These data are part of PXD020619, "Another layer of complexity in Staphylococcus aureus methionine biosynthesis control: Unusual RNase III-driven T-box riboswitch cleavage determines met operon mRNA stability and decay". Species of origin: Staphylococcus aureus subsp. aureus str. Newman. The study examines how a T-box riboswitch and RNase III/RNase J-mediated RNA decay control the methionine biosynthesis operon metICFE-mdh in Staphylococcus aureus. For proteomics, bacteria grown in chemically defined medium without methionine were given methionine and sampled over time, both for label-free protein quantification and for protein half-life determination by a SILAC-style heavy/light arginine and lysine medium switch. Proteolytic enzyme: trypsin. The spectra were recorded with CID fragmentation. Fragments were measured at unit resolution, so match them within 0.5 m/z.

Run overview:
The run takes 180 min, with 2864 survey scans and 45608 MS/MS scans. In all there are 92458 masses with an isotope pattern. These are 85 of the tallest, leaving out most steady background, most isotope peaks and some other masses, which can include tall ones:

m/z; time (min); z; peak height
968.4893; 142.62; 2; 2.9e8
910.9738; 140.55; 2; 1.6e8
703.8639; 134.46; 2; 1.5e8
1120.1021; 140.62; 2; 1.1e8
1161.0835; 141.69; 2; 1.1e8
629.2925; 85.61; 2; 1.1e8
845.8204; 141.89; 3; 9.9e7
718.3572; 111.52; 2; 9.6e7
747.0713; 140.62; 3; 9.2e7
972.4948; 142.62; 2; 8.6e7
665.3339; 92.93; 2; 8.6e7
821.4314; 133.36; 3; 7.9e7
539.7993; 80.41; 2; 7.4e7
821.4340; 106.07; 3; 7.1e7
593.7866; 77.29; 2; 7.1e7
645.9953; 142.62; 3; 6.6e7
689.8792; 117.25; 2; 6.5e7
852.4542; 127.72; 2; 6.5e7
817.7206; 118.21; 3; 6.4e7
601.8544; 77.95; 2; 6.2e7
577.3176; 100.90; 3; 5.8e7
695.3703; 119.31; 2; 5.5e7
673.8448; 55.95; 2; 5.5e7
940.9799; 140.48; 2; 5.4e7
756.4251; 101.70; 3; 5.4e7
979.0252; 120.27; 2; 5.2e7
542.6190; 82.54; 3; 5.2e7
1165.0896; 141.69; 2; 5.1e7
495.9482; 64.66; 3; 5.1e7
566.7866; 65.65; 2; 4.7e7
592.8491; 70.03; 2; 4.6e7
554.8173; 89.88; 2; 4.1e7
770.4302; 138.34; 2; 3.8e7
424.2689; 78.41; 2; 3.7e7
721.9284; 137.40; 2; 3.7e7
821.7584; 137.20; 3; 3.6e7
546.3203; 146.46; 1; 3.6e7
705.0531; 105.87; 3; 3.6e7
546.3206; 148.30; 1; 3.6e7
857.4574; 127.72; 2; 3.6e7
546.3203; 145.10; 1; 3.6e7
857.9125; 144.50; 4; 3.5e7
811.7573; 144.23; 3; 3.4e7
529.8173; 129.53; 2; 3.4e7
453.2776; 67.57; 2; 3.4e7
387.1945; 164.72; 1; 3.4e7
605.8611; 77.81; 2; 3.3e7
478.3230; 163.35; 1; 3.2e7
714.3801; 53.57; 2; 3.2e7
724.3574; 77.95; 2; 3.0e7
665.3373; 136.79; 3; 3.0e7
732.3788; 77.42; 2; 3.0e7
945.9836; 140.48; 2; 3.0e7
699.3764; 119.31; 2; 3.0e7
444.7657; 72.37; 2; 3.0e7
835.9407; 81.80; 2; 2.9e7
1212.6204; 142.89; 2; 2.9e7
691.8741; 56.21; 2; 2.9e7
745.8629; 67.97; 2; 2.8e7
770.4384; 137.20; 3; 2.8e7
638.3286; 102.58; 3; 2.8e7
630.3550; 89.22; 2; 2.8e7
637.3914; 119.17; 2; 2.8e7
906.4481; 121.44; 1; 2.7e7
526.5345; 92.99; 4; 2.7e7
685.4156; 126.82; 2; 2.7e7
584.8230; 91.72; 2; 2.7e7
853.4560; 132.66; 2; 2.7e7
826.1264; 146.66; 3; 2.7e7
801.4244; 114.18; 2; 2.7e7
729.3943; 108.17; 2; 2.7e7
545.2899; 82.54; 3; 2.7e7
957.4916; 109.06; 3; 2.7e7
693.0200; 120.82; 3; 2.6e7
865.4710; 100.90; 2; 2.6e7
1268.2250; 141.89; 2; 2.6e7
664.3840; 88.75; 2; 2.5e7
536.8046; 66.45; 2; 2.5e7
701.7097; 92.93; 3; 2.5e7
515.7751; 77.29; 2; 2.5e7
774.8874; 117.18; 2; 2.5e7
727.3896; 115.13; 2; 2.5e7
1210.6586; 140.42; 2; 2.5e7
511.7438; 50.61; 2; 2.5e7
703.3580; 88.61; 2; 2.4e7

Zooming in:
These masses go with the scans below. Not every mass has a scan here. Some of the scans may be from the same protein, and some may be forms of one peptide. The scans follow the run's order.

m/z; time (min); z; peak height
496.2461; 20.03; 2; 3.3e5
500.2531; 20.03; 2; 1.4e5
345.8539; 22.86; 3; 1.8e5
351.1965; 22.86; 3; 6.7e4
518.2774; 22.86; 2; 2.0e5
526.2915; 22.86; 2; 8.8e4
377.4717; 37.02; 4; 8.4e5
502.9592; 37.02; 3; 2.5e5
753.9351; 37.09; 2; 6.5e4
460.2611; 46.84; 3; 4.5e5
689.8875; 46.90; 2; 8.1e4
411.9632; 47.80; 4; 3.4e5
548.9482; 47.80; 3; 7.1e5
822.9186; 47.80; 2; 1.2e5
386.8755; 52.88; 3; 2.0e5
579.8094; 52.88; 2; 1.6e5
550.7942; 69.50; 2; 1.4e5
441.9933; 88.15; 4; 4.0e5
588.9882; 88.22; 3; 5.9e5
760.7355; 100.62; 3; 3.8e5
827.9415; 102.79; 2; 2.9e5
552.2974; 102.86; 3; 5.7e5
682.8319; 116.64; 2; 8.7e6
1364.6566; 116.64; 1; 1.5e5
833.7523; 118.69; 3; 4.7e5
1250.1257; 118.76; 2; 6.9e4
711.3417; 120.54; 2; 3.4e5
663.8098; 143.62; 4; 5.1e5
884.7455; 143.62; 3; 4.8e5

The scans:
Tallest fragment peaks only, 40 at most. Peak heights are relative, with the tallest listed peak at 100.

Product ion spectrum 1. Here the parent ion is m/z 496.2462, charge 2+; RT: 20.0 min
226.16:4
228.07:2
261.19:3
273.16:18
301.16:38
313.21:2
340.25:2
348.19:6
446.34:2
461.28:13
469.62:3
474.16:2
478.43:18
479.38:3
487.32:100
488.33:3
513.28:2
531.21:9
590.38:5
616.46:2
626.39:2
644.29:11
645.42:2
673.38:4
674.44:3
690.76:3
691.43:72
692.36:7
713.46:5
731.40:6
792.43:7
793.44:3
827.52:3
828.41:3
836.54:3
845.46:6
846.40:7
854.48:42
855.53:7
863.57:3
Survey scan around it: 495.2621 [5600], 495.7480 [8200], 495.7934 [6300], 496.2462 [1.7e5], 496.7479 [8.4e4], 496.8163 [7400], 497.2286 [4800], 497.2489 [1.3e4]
Annotated peaks: 261.19 [y2]; 273.16 [a2]; 301.16 [b2]; 348.19 [y3]; 461.28 [y4]; 487.32 [p-H2O^2]; 513.28 [b4-H2O]; 531.21 [b4]; 590.38 [y5]; 626.39 [b5-H2O]; 644.29 [b5]; 645.42 [b5 13C]; 673.38 [y6-H2O]; 691.43 [y6]; 692.36 [y6 13C]; 713.46 [b6-H2O]; 731.40 [b6]; 836.54 [y7-H2O]; 845.46 [b7]; 854.48 [y7]; 855.53 [y7 13C]
Best candidate: HYTELSNK, high
Source protein: Probable glycine dehydrogenase (decarboxylating) subunit 2 (gcvPB, A6QH79)

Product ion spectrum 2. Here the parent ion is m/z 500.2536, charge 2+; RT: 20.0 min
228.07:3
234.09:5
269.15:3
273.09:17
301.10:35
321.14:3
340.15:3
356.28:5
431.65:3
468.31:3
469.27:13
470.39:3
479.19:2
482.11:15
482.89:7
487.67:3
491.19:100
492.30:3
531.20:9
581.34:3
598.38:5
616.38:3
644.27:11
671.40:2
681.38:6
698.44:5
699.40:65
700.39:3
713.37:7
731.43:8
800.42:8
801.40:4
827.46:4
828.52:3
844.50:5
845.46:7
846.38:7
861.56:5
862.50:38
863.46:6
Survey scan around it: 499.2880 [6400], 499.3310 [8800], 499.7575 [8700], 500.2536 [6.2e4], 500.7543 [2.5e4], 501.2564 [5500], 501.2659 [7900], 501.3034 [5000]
Compared with scan 1, this peptide measures about 8.01 Da heavier. Recurring here: scan 1's b2, b4, b5 and b6. Moved by the same mass: that scan's y2 to 269.15, y3 to 356.28, y4 to 469.27, y5 to 598.38, y6 to 699.40.
Annotated peaks: 269.15 [y2]; 273.09 [a2]; 301.10 [b2]; 356.28 [y3]; 469.27 [y4]; 470.39 [y4 13C]; 491.19 [p-H2O^2]; 531.20 [b4]; 581.34 [y5-NH3]; 598.38 [y5]; 616.38 [a5]; 644.27 [b5]; 681.38 [y6-H2O]; 699.40 [y6]; 700.39 [y6 13C]; 713.37 [b6-H2O]; 731.43 [b6]; 827.46 [b7-H2O]; 844.50 [y7-H2O]; 862.50 [y7]; 863.46 [y7 13C]
Best candidate: HYTELSNK[Label:13C(6)15N(2)], high
Source protein: Probable glycine dehydrogenase (decarboxylating) subunit 2 (gcvPB, A6QH79)

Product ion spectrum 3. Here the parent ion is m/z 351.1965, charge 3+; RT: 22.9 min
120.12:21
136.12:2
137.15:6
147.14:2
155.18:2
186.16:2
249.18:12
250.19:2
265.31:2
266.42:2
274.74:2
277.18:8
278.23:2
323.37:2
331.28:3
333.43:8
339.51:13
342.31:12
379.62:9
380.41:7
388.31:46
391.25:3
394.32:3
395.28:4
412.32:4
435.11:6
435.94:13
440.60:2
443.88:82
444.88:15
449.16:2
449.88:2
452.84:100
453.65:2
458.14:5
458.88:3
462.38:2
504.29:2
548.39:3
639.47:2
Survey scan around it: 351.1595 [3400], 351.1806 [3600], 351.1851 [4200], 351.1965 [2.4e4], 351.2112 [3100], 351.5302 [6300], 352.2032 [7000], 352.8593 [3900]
Annotated peaks: 120.12 [imm. F]; 137.15 [y1-H2O]; 155.18 [y1]; 249.18 [a2]; 277.18 [b2]; 331.28 [y5^2]; 379.62 [y6-H2O^2 or y6-NH3^2]; 388.31 [y6^2]; 391.25 [b3]; 394.32 [y3-H2O]; 395.28 [y3-NH3]; 412.32 [y3]; 443.88 [y7-H2O^2]; 452.84 [y7^2]; 504.29 [b4]; 548.39 [y4]
Best candidate: FENLK[Label:13C(6)15N(2)]QEK[Label:13C(6)15N(2)], high
Source protein: Probable glycine dehydrogenase (decarboxylating) subunit 2 (gcvPB, A6QH79)

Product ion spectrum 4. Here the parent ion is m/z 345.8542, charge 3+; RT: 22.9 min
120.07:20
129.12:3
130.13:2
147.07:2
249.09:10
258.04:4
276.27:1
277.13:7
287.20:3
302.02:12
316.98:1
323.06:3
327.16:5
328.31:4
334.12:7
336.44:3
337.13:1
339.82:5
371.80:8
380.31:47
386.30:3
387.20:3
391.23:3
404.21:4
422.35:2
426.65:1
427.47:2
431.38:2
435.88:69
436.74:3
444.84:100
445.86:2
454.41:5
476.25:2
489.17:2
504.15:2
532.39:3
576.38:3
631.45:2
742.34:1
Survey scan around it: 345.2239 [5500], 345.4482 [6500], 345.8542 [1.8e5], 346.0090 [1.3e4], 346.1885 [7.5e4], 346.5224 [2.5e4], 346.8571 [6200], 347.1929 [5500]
Compared with scan 3, the neutral mass is about 16.03 Da lighter. Shared peaks include scan 3's b2 and b3. Shifted by that mass, divided by the ion's charge: that scan's y4 to 532.39, y6^2 to 380.31, y7^2 to 444.84.
Annotated peaks: 120.07 [imm. F]; 129.12 [y1-H2O]; 147.07 [y1]; 249.09 [a2]; 277.13 [b2]; 380.31 [y6^2]; 386.30 [y3-H2O]; 391.23 [b3]; 404.21 [y3]; 435.88 [y7-H2O^2]; 444.84 [y7^2]; 532.39 [y4]
Best candidate: FENLKQEK, high
Source protein: Probable glycine dehydrogenase (decarboxylating) subunit 2 (gcvPB, A6QH79)

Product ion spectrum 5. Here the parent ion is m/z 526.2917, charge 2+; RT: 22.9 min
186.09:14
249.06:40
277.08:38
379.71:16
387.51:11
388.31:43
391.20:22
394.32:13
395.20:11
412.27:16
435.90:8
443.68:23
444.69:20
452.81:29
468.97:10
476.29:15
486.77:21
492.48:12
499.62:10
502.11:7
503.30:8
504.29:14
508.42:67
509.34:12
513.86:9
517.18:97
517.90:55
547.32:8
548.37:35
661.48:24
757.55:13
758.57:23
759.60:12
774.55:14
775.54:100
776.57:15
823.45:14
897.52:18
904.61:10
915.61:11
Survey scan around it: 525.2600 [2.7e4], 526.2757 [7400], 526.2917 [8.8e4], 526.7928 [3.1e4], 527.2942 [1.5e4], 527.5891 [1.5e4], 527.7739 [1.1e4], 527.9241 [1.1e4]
The same neutral mass as scan 3, at another charge and at about the same time. Shared peaks include that scan's b2, b3, b4, y3, y4, y6^2 and y7^2.
Annotated peaks: 249.06 [a2]; 277.08 [b2]; 388.31 [y6^2]; 391.20 [b3]; 394.32 [y3-H2O]; 412.27 [y3]; 452.81 [y7^2]; 476.29 [a4]; 504.29 [b4]; 517.18 [p-H2O^2]; 548.37 [y4]; 661.48 [y5]; 775.54 [y6]; 776.57 [y6 13C]; 897.52 [b7]; 904.61 [y7]
Best candidate: FENLK[Label:13C(6)15N(2)]QEK[Label:13C(6)15N(2)], high
Source protein: Probable glycine dehydrogenase (decarboxylating) subunit 2 (gcvPB, A6QH79)

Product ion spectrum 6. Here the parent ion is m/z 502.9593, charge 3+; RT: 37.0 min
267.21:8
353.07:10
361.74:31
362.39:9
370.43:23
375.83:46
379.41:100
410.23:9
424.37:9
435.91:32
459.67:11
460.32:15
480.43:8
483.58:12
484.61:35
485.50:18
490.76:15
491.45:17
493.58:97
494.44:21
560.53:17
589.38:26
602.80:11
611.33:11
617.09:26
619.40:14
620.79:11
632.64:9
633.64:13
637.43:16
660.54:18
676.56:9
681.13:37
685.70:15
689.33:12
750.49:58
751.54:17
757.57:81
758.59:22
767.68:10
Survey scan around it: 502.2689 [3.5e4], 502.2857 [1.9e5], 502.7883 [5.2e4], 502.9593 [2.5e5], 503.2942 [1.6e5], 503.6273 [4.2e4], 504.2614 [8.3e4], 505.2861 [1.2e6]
Annotated peaks: 267.21 [b2]; 370.43 [y7-H2O^2 or y3-H2O]; 375.83 [b6^2]; 379.41 [y7^2]; 424.37 [b7^2]; 435.91 [y8^2]; 560.53 [b10^2]; 589.38 [y5]; 617.09 [b11^2]; 619.40 [b5-H2O]; 637.43 [b5]; 660.54 [y6]; 681.13 [b12^2]; 685.70 [y12^2]; 750.49 [b6]; 751.54 [b6 13C]; 757.57 [y7]; 758.59 [y7 13C]
Best candidate: HEKLELPASNIKK, high
Source protein: Small ribosomal subunit protein uS8 (rpsH, A6QJ78)

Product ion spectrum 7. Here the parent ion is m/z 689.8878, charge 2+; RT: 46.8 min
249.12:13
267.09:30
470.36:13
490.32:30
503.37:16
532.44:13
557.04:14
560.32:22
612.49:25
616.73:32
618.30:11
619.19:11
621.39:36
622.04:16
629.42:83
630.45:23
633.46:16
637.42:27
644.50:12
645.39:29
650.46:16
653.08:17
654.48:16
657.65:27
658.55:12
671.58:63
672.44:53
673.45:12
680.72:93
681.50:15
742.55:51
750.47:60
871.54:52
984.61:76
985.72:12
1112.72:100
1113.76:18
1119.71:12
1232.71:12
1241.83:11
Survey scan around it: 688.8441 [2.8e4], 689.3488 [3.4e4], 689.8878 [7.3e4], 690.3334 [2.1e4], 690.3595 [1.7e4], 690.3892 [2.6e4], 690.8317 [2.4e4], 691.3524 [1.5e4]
Against scan 6, this peptide measures about 128.10 Da lighter. The peaks in common include that scan's b2, b5, b6 and b10^2. Moved by the same mass, divided by the ion's charge: that scan's y6 to 532.44 (y5 here), y7 to 629.42 (y6 here), y12^2 to 621.39 (y11^2 here).
Annotated peaks: 249.12 [b2-H2O]; 267.09 [b2]; 490.32 [b4-H2O]; 503.37 [b9^2]; 532.44 [y5]; 557.04 [y10^2]; 560.32 [b10^2]; 612.49 [y11-H2O^2 or y6-NH3]; 621.39 [y11^2]; 629.42 [y6]; 630.45 [y6 13C]; 637.42 [b5]; 680.72 [p-H2O^2]; 742.55 [y7]; 750.47 [b6]; 871.54 [y8]; 984.61 [y9]; 985.72 [y9 13C]; 1112.72 [y10]; 1113.76 [y10 13C]; 1119.71 [b10]; 1232.71 [b11]; 1241.83 [y11]
Best candidate: HEKLELPASNIK, high
Source protein: Small ribosomal subunit protein uS8 (rpsH, A6QJ78)

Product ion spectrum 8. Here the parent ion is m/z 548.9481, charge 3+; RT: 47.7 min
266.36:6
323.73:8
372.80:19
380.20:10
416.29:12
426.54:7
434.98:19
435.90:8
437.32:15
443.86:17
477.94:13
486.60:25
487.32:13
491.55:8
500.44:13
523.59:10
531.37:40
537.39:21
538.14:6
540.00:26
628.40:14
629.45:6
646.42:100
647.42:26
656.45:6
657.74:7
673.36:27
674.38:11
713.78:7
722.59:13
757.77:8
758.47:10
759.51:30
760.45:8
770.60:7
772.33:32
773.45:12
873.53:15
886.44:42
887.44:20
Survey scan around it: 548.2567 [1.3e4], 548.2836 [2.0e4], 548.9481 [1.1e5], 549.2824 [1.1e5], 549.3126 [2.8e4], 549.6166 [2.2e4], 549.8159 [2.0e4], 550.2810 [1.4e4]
Annotated peaks: 266.36 [y4^2]; 323.73 [y5^2]; 416.29 [y3]; 434.98 [b8-H2O^2]; 437.32 [y7^2]; 443.86 [b8^2]; 477.94 [y8-H2O^2]; 487.32 [b4]; 500.44 [b9^2]; 531.37 [y4]; 628.40 [y5-H2O]; 646.42 [y5]; 647.42 [y5 13C]; 656.45 [b6-NH3]; 673.36 [b6]; 674.38 [b6 13C]; 722.59 [y12^2]; 759.51 [y6]; 760.45 [y6 13C]; 770.60 [y13-H2O^2]; 772.33 [b7]; 773.45 [b7 13C]; 873.53 [y7]; 886.44 [b8]; 887.44 [b8 13C]
Best candidate: SNERGEVNIDDLKR, high
Source protein: Probable glycine dehydrogenase (decarboxylating) subunit 2 (gcvPB, A6QH79)

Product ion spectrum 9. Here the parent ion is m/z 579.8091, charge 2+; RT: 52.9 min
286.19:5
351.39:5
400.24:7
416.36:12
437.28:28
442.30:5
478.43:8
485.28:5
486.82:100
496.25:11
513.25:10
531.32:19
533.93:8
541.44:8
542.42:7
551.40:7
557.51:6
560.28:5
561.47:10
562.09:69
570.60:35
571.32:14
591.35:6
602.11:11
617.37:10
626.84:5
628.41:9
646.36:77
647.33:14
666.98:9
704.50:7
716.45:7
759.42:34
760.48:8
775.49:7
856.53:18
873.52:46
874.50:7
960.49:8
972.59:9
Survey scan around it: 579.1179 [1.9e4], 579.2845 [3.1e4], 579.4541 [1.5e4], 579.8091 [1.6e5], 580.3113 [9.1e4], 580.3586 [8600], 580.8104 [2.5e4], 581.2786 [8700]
Relative to scan 8, this peptide measures about 486.22 Da lighter. Recurring here: that scan's y3, y4, y5, y6, y7 and y7^2. Moved by the same mass: that scan's b8 to 400.24 (b4 here).
Annotated peaks: 400.24 [b4]; 416.36 [y3]; 437.28 [y7^2]; 485.28 [a5]; 486.82 [y8^2]; 496.25 [b5-NH3]; 513.25 [b5]; 531.32 [y4]; 551.40 [y9^2]; 570.60 [p-H2O^2]; 628.41 [b6 or y5-H2O]; 646.36 [y5]; 647.33 [y5 13C]; 759.42 [y6]; 760.48 [y6 13C]; 856.53 [b8 or y7-NH3]; 873.52 [y7]; 874.50 [y7 13C]; 972.59 [y8]
Best candidate: GEVNIDDLKR, high
Source protein: Probable glycine dehydrogenase (decarboxylating) subunit 2 (gcvPB, A6QH79)

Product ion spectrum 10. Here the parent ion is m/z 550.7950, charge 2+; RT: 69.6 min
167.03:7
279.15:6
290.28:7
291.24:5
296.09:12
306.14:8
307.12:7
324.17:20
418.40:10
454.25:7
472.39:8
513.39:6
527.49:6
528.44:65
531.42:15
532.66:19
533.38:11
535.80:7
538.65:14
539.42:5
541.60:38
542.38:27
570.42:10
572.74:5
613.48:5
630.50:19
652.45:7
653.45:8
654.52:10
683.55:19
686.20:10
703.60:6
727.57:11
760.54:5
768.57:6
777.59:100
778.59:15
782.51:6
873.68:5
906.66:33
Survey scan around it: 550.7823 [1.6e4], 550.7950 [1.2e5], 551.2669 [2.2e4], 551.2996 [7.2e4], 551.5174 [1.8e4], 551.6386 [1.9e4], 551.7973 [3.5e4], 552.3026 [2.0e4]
Annotated peaks: 306.14 [b2-H2O]; 324.17 [b2]; 418.40 [y4]; 513.39 [y5-H2O]; 531.42 [y5]; 541.60 [p-H2O^2]; 570.42 [b4]; 613.48 [y6-NH3]; 630.50 [y6]; 683.55 [b5]; 760.54 [y7-NH3]; 777.59 [y7]; 778.59 [y7 13C]; 906.66 [y8]
Best candidate: [Carbamidomethyl]-HEFVLSGVR, medium; else H[Carbamidomethyl]EFVLSGVR, very low
Source protein: Probable glycine dehydrogenase (decarboxylating) subunit 2 (gcvPB, A6QH79)

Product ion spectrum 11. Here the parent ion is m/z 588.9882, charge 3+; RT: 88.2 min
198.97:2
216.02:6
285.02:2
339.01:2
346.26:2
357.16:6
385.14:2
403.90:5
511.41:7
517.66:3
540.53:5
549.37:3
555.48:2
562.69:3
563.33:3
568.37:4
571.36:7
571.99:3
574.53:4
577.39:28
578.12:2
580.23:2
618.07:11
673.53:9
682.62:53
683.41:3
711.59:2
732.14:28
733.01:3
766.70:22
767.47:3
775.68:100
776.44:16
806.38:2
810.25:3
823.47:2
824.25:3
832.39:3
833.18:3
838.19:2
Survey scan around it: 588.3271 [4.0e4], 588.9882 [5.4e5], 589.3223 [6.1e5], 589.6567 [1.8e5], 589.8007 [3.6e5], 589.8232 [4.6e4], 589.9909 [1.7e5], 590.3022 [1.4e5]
Annotated peaks: 198.97 [b2-NH3]; 216.02 [b2]; 563.33 [y4]; 574.53 [y9^2]; 618.07 [y10^2 or b6]; 673.53 [y11-H2O^2 or y5-H2O]; 682.62 [y11^2]; 732.14 [y12^2 or b13^2]; 766.70 [y13-H2O^2 or y13-NH3^2]; 775.68 [y13^2]; 806.38 [y6]; 832.39 [y14^2]
Best candidate: TNSVESLLDDKFIRK, high
Source protein: Probable glycine dehydrogenase (decarboxylating) subunit 2 (gcvPB, A6QH79)

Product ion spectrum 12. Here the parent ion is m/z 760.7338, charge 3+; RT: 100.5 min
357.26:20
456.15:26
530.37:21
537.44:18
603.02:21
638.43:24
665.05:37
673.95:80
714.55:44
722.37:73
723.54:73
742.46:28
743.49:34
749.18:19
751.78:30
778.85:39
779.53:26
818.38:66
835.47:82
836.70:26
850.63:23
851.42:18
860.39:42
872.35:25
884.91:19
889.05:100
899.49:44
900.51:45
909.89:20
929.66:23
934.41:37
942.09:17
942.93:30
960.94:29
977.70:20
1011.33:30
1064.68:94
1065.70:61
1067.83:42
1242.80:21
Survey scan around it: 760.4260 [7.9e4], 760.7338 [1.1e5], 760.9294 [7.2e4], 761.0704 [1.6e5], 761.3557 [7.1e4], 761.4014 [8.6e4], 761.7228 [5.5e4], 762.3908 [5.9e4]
Annotated peaks: 537.44 [y4]; 603.02 [b12^2]; 638.43 [b13^2]; 673.95 [b14^2]; 714.55 [b15-H2O^2]; 722.37 [y6]; 742.46 [b8-H2O]; 835.47 [y7]; 872.35 [b18^2 or b9-NH3]; 909.89 [y17^2]; 929.66 [b19^2]; 934.41 [y8]; 960.94 [y18^2]; 1011.33 [b20^2]; 1067.83 [b21^2]
Best candidate: TMGATGLKEVSEAAVLNANYIK, high
Source protein: Probable glycine dehydrogenase (decarboxylating) subunit 2 (gcvPB, A6QH79)

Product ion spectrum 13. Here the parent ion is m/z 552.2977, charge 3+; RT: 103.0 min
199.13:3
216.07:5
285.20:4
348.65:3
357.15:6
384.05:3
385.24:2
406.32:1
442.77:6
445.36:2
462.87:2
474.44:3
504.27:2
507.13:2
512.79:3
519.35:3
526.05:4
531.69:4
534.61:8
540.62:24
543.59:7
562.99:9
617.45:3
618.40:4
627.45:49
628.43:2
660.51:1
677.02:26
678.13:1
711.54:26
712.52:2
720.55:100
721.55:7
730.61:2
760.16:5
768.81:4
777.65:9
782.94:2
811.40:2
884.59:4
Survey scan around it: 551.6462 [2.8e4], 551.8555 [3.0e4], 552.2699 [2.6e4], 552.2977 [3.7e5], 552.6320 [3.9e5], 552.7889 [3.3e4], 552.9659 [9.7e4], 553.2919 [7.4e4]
Relative to scan 11, this peptide measures about 110.07 Da lighter. The peaks in common include scan 11's b2. Moved by the same mass, divided by the ion's charge: that scan's y9^2 to 519.35 (y8^2 here), y11^2 to 627.45 (y10^2 here), y13^2 to 720.55 (y12^2 here), y14^2 to 777.65 (y13^2 here).
Annotated peaks: 199.13 [b2-NH3]; 216.07 [b2]; 285.20 [b3-H2O]; 445.36 [y3]; 462.87 [y7^2]; 519.35 [y8^2]; 562.99 [y9^2]; 618.40 [b6]; 627.45 [y10^2]; 677.02 [y11^2]; 711.54 [y12-H2O^2]; 720.55 [y12^2]; 777.65 [y13^2]
Best candidate: TNSVESLLDDK[Label:13C(6)15N(2)]FIR[Label:13C(6)15N(4)], high
Source protein: Probable glycine dehydrogenase (decarboxylating) subunit 2 (gcvPB, A6QH79)

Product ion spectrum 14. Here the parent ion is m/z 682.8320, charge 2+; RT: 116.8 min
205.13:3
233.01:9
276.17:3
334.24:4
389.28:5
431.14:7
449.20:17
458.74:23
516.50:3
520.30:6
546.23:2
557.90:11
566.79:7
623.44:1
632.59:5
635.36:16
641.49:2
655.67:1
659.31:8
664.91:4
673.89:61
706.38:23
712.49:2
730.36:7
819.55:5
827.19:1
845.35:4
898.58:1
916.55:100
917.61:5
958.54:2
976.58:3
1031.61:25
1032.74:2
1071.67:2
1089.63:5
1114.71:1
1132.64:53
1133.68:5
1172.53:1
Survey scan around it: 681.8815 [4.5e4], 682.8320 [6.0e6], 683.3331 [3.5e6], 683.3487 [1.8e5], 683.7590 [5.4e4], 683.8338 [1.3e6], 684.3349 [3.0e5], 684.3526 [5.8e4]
Annotated peaks: 205.13 [a2]; 233.01 [b2]; 276.17 [y2]; 334.24 [b3]; 389.28 [y3]; 431.14 [b4-H2O]; 449.20 [b4]; 458.74 [y8^2]; 516.50 [y9^2]; 520.30 [y4]; 546.23 [b5]; 557.90 [y10-H2O^2]; 566.79 [y10^2]; 632.59 [y11^2]; 635.36 [y5]; 659.31 [b6]; 673.89 [p-H2O^2]; 706.38 [y6]; 730.36 [b7]; 819.55 [y7]; 845.35 [b8]; 898.58 [y8-H2O]; 916.55 [y8]; 917.61 [y8 13C]; 976.58 [b9]; 1031.61 [y9]; 1032.74 [y9 13C]; 1089.63 [b10]; 1132.64 [y10]; 1133.68 [y10 13C]; 1172.53 [b11-H2O]
Best candidate: TMTDPIADMLTR, high
Source protein: Small ribosomal subunit protein uS8 (rpsH, A6QJ78)

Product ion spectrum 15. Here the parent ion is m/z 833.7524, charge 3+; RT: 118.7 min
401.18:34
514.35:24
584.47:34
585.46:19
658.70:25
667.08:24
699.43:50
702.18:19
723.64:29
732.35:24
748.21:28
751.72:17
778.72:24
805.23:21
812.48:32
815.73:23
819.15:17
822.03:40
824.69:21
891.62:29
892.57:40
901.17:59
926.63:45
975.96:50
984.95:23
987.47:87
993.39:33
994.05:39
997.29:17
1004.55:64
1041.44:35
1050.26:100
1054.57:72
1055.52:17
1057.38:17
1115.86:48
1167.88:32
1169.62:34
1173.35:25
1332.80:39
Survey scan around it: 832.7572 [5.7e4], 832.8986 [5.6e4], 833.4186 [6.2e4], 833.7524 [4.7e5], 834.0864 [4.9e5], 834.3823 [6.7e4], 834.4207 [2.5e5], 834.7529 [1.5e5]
Annotated peaks: 401.18 [y3]; 514.35 [y4]; 584.47 [b11^2]; 667.08 [y12^2]; 699.43 [y6]; 723.64 [b13^2]; 748.21 [y13^2]; 751.72 [b14^2]; 778.72 [b15-H2O^2 or b8]; 805.23 [y14^2]; 812.48 [y7]; 891.62 [b9]; 901.17 [b17^2]; 926.63 [y8]; 984.95 [b19-H2O^2 or b19-NH3^2]; 993.39 [b19^2]; 997.29 [y9]; 1004.55 [b10]; 1050.26 [b20^2]; 1054.57 [y10]; 1055.52 [y10 13C]; 1115.86 [b21^2]; 1169.62 [y11]; 1173.35 [b22^2]; 1332.80 [y12]
Best candidate: EIVHNAGGLLYYDGANLNAIMDK[Label:13C(6)15N(2)], high
Source protein: Probable glycine dehydrogenase (decarboxylating) subunit 2 (gcvPB, A6QH79)

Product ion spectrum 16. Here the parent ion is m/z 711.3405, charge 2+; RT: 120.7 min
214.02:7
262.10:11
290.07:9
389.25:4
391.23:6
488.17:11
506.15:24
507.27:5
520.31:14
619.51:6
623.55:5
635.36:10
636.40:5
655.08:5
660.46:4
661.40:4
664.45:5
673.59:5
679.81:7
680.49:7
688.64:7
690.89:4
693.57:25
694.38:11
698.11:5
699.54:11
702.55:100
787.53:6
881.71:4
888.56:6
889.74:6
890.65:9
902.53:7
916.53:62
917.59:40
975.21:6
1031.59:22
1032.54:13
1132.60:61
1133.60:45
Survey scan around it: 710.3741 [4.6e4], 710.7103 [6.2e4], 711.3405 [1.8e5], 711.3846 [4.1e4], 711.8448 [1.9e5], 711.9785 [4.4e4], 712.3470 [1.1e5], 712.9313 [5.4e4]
Compared with scan 14, this peptide measures about 57.02 Da heavier. Recurring here: scan 14's y3, y4, y5, y8, y9 and y10. Shifted by that mass: that scan's b2 to 290.07, b3 to 391.23, b4 to 506.15, b7 to 787.53, b8 to 902.53.
Annotated peaks: 262.10 [a2]; 290.07 [b2]; 389.25 [y3]; 391.23 [b3]; 488.17 [b4-H2O]; 506.15 [b4]; 507.27 [b4 13C]; 520.31 [y4]; 635.36 [y5]; 636.40 [y5 13C]; 702.55 [p-H2O^2]; 787.53 [b7]; 902.53 [b8]; 916.53 [y8]; 917.59 [y8 13C]; 1031.59 [y9]; 1032.54 [y9 13C]; 1132.60 [y10]; 1133.60 [y10 13C]
Best candidate: [Carbamidomethyl]-TMTDPIADMLTR, medium
Source protein: Small ribosomal subunit protein uS8 (rpsH, A6QJ78), if the peptide is right

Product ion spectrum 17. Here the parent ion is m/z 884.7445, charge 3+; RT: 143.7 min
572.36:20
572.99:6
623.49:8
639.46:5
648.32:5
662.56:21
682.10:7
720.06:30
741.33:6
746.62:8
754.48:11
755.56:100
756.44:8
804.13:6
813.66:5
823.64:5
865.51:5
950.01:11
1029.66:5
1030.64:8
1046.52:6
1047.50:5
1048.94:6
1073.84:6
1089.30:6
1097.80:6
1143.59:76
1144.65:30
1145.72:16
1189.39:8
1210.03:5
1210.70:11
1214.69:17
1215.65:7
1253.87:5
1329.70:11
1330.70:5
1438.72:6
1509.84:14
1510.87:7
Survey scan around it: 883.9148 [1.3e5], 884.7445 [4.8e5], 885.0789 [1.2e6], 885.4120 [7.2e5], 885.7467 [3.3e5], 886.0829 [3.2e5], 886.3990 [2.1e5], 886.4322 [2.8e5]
Annotated peaks: 572.36 [y9^2]; 623.49 [y5]; 662.56 [b11^2]; 720.06 [b12^2]; 746.62 [b13-H2O^2]; 754.48 [y6]; 755.56 [b13^2]; 865.51 [y7-H2O]; 950.01 [b16^2]; 1029.66 [b9]; 1030.64 [y17^2]; 1046.52 [y8]; 1047.50 [y8 13C]; 1089.30 [b18^2]; 1143.59 [y9]; 1144.65 [y9 13C]; 1189.39 [y20^2]; 1210.03 [b20^2]; 1214.69 [y10]; 1215.65 [y10 13C]; 1253.87 [b21^2]; 1329.70 [y11]; 1330.70 [y11 13C]; 1438.72 [b12]; 1509.84 [b13]; 1510.87 [b13 13C]
Best candidate: FKDAMHLADFFDAPYEMFLESK, high
Source protein: Uncharacterized protein (NWMN_0365, A0A0H3K6X7)

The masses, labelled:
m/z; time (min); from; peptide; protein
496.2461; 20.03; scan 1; HYTELSNK; gcvPB
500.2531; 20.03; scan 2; HYTELSNK[Label:13C(6)15N(2)]; gcvPB
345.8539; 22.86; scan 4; FENLKQEK; gcvPB
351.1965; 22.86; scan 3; FENLK[Label:13C(6)15N(2)]QEK[Label:13C(6)15N(2)]; gcvPB
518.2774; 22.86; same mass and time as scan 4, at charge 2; FENLKQEK; gcvPB
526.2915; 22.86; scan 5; FENLK[Label:13C(6)15N(2)]QEK[Label:13C(6)15N(2)]; gcvPB
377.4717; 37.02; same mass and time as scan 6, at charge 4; HEKLELPASNIKK; rpsH
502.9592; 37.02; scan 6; HEKLELPASNIKK; rpsH
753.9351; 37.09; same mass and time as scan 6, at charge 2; HEKLELPASNIKK; rpsH
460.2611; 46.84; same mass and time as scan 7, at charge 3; HEKLELPASNIK; rpsH
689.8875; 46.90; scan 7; HEKLELPASNIK; rpsH
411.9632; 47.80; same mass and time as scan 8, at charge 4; SNERGEVNIDDLKR; gcvPB
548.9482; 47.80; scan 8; SNERGEVNIDDLKR; gcvPB
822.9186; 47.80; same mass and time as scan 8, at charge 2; SNERGEVNIDDLKR; gcvPB
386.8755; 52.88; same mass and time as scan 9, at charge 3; GEVNIDDLKR; gcvPB
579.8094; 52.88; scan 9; GEVNIDDLKR; gcvPB
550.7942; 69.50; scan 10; [Carbamidomethyl]-HEFVLSGVR (site uncertain); gcvPB
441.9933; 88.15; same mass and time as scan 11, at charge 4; TNSVESLLDDKFIRK; gcvPB
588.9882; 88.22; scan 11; TNSVESLLDDKFIRK; gcvPB
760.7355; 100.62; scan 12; TMGATGLKEVSEAAVLNANYIK; gcvPB
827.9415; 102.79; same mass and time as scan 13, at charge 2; TNSVESLLDDK[Label:13C(6)15N(2)]FIR[Label:13C(6)15N(4)]; gcvPB
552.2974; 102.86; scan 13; TNSVESLLDDK[Label:13C(6)15N(2)]FIR[Label:13C(6)15N(4)]; gcvPB
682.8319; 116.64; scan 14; TMTDPIADMLTR; rpsH
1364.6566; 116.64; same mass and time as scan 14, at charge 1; TMTDPIADMLTR; rpsH
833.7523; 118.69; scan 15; EIVHNAGGLLYYDGANLNAIMDK[Label:13C(6)15N(2)]; gcvPB
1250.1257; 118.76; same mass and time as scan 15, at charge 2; EIVHNAGGLLYYDGANLNAIMDK[Label:13C(6)15N(2)]; gcvPB
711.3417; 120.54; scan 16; [Carbamidomethyl]-TMTDPIADMLTR (uncertain); rpsH, if the peptide is right
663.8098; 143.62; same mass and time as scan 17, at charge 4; FKDAMHLADFFDAPYEMFLESK; Uncharacterized protein (A0A0H3K6X7)
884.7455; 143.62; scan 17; FKDAMHLADFFDAPYEMFLESK; Uncharacterized protein (A0A0H3K6X7)

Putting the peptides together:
- Scans 1, 2, 3, 4, 5, 8, 9, 10, 11, 12, 13 and 15: 9 peptides of Probable glycine dehydrogenase (decarboxylating) subunit 2 (gcvPB, A6QH79). These scans cover residues 29-43, 59-66, 192-205, 234-256, 343-364, 381-389 and 483-490 of its 490 residues.
- Scans 6, 7 and 14: 3 peptides of Small ribosomal subunit protein uS8 (rpsH, A6QJ78). These scans cover residues 2-13 and 22-34 of its 132 residues. Scan 16 may belong here too.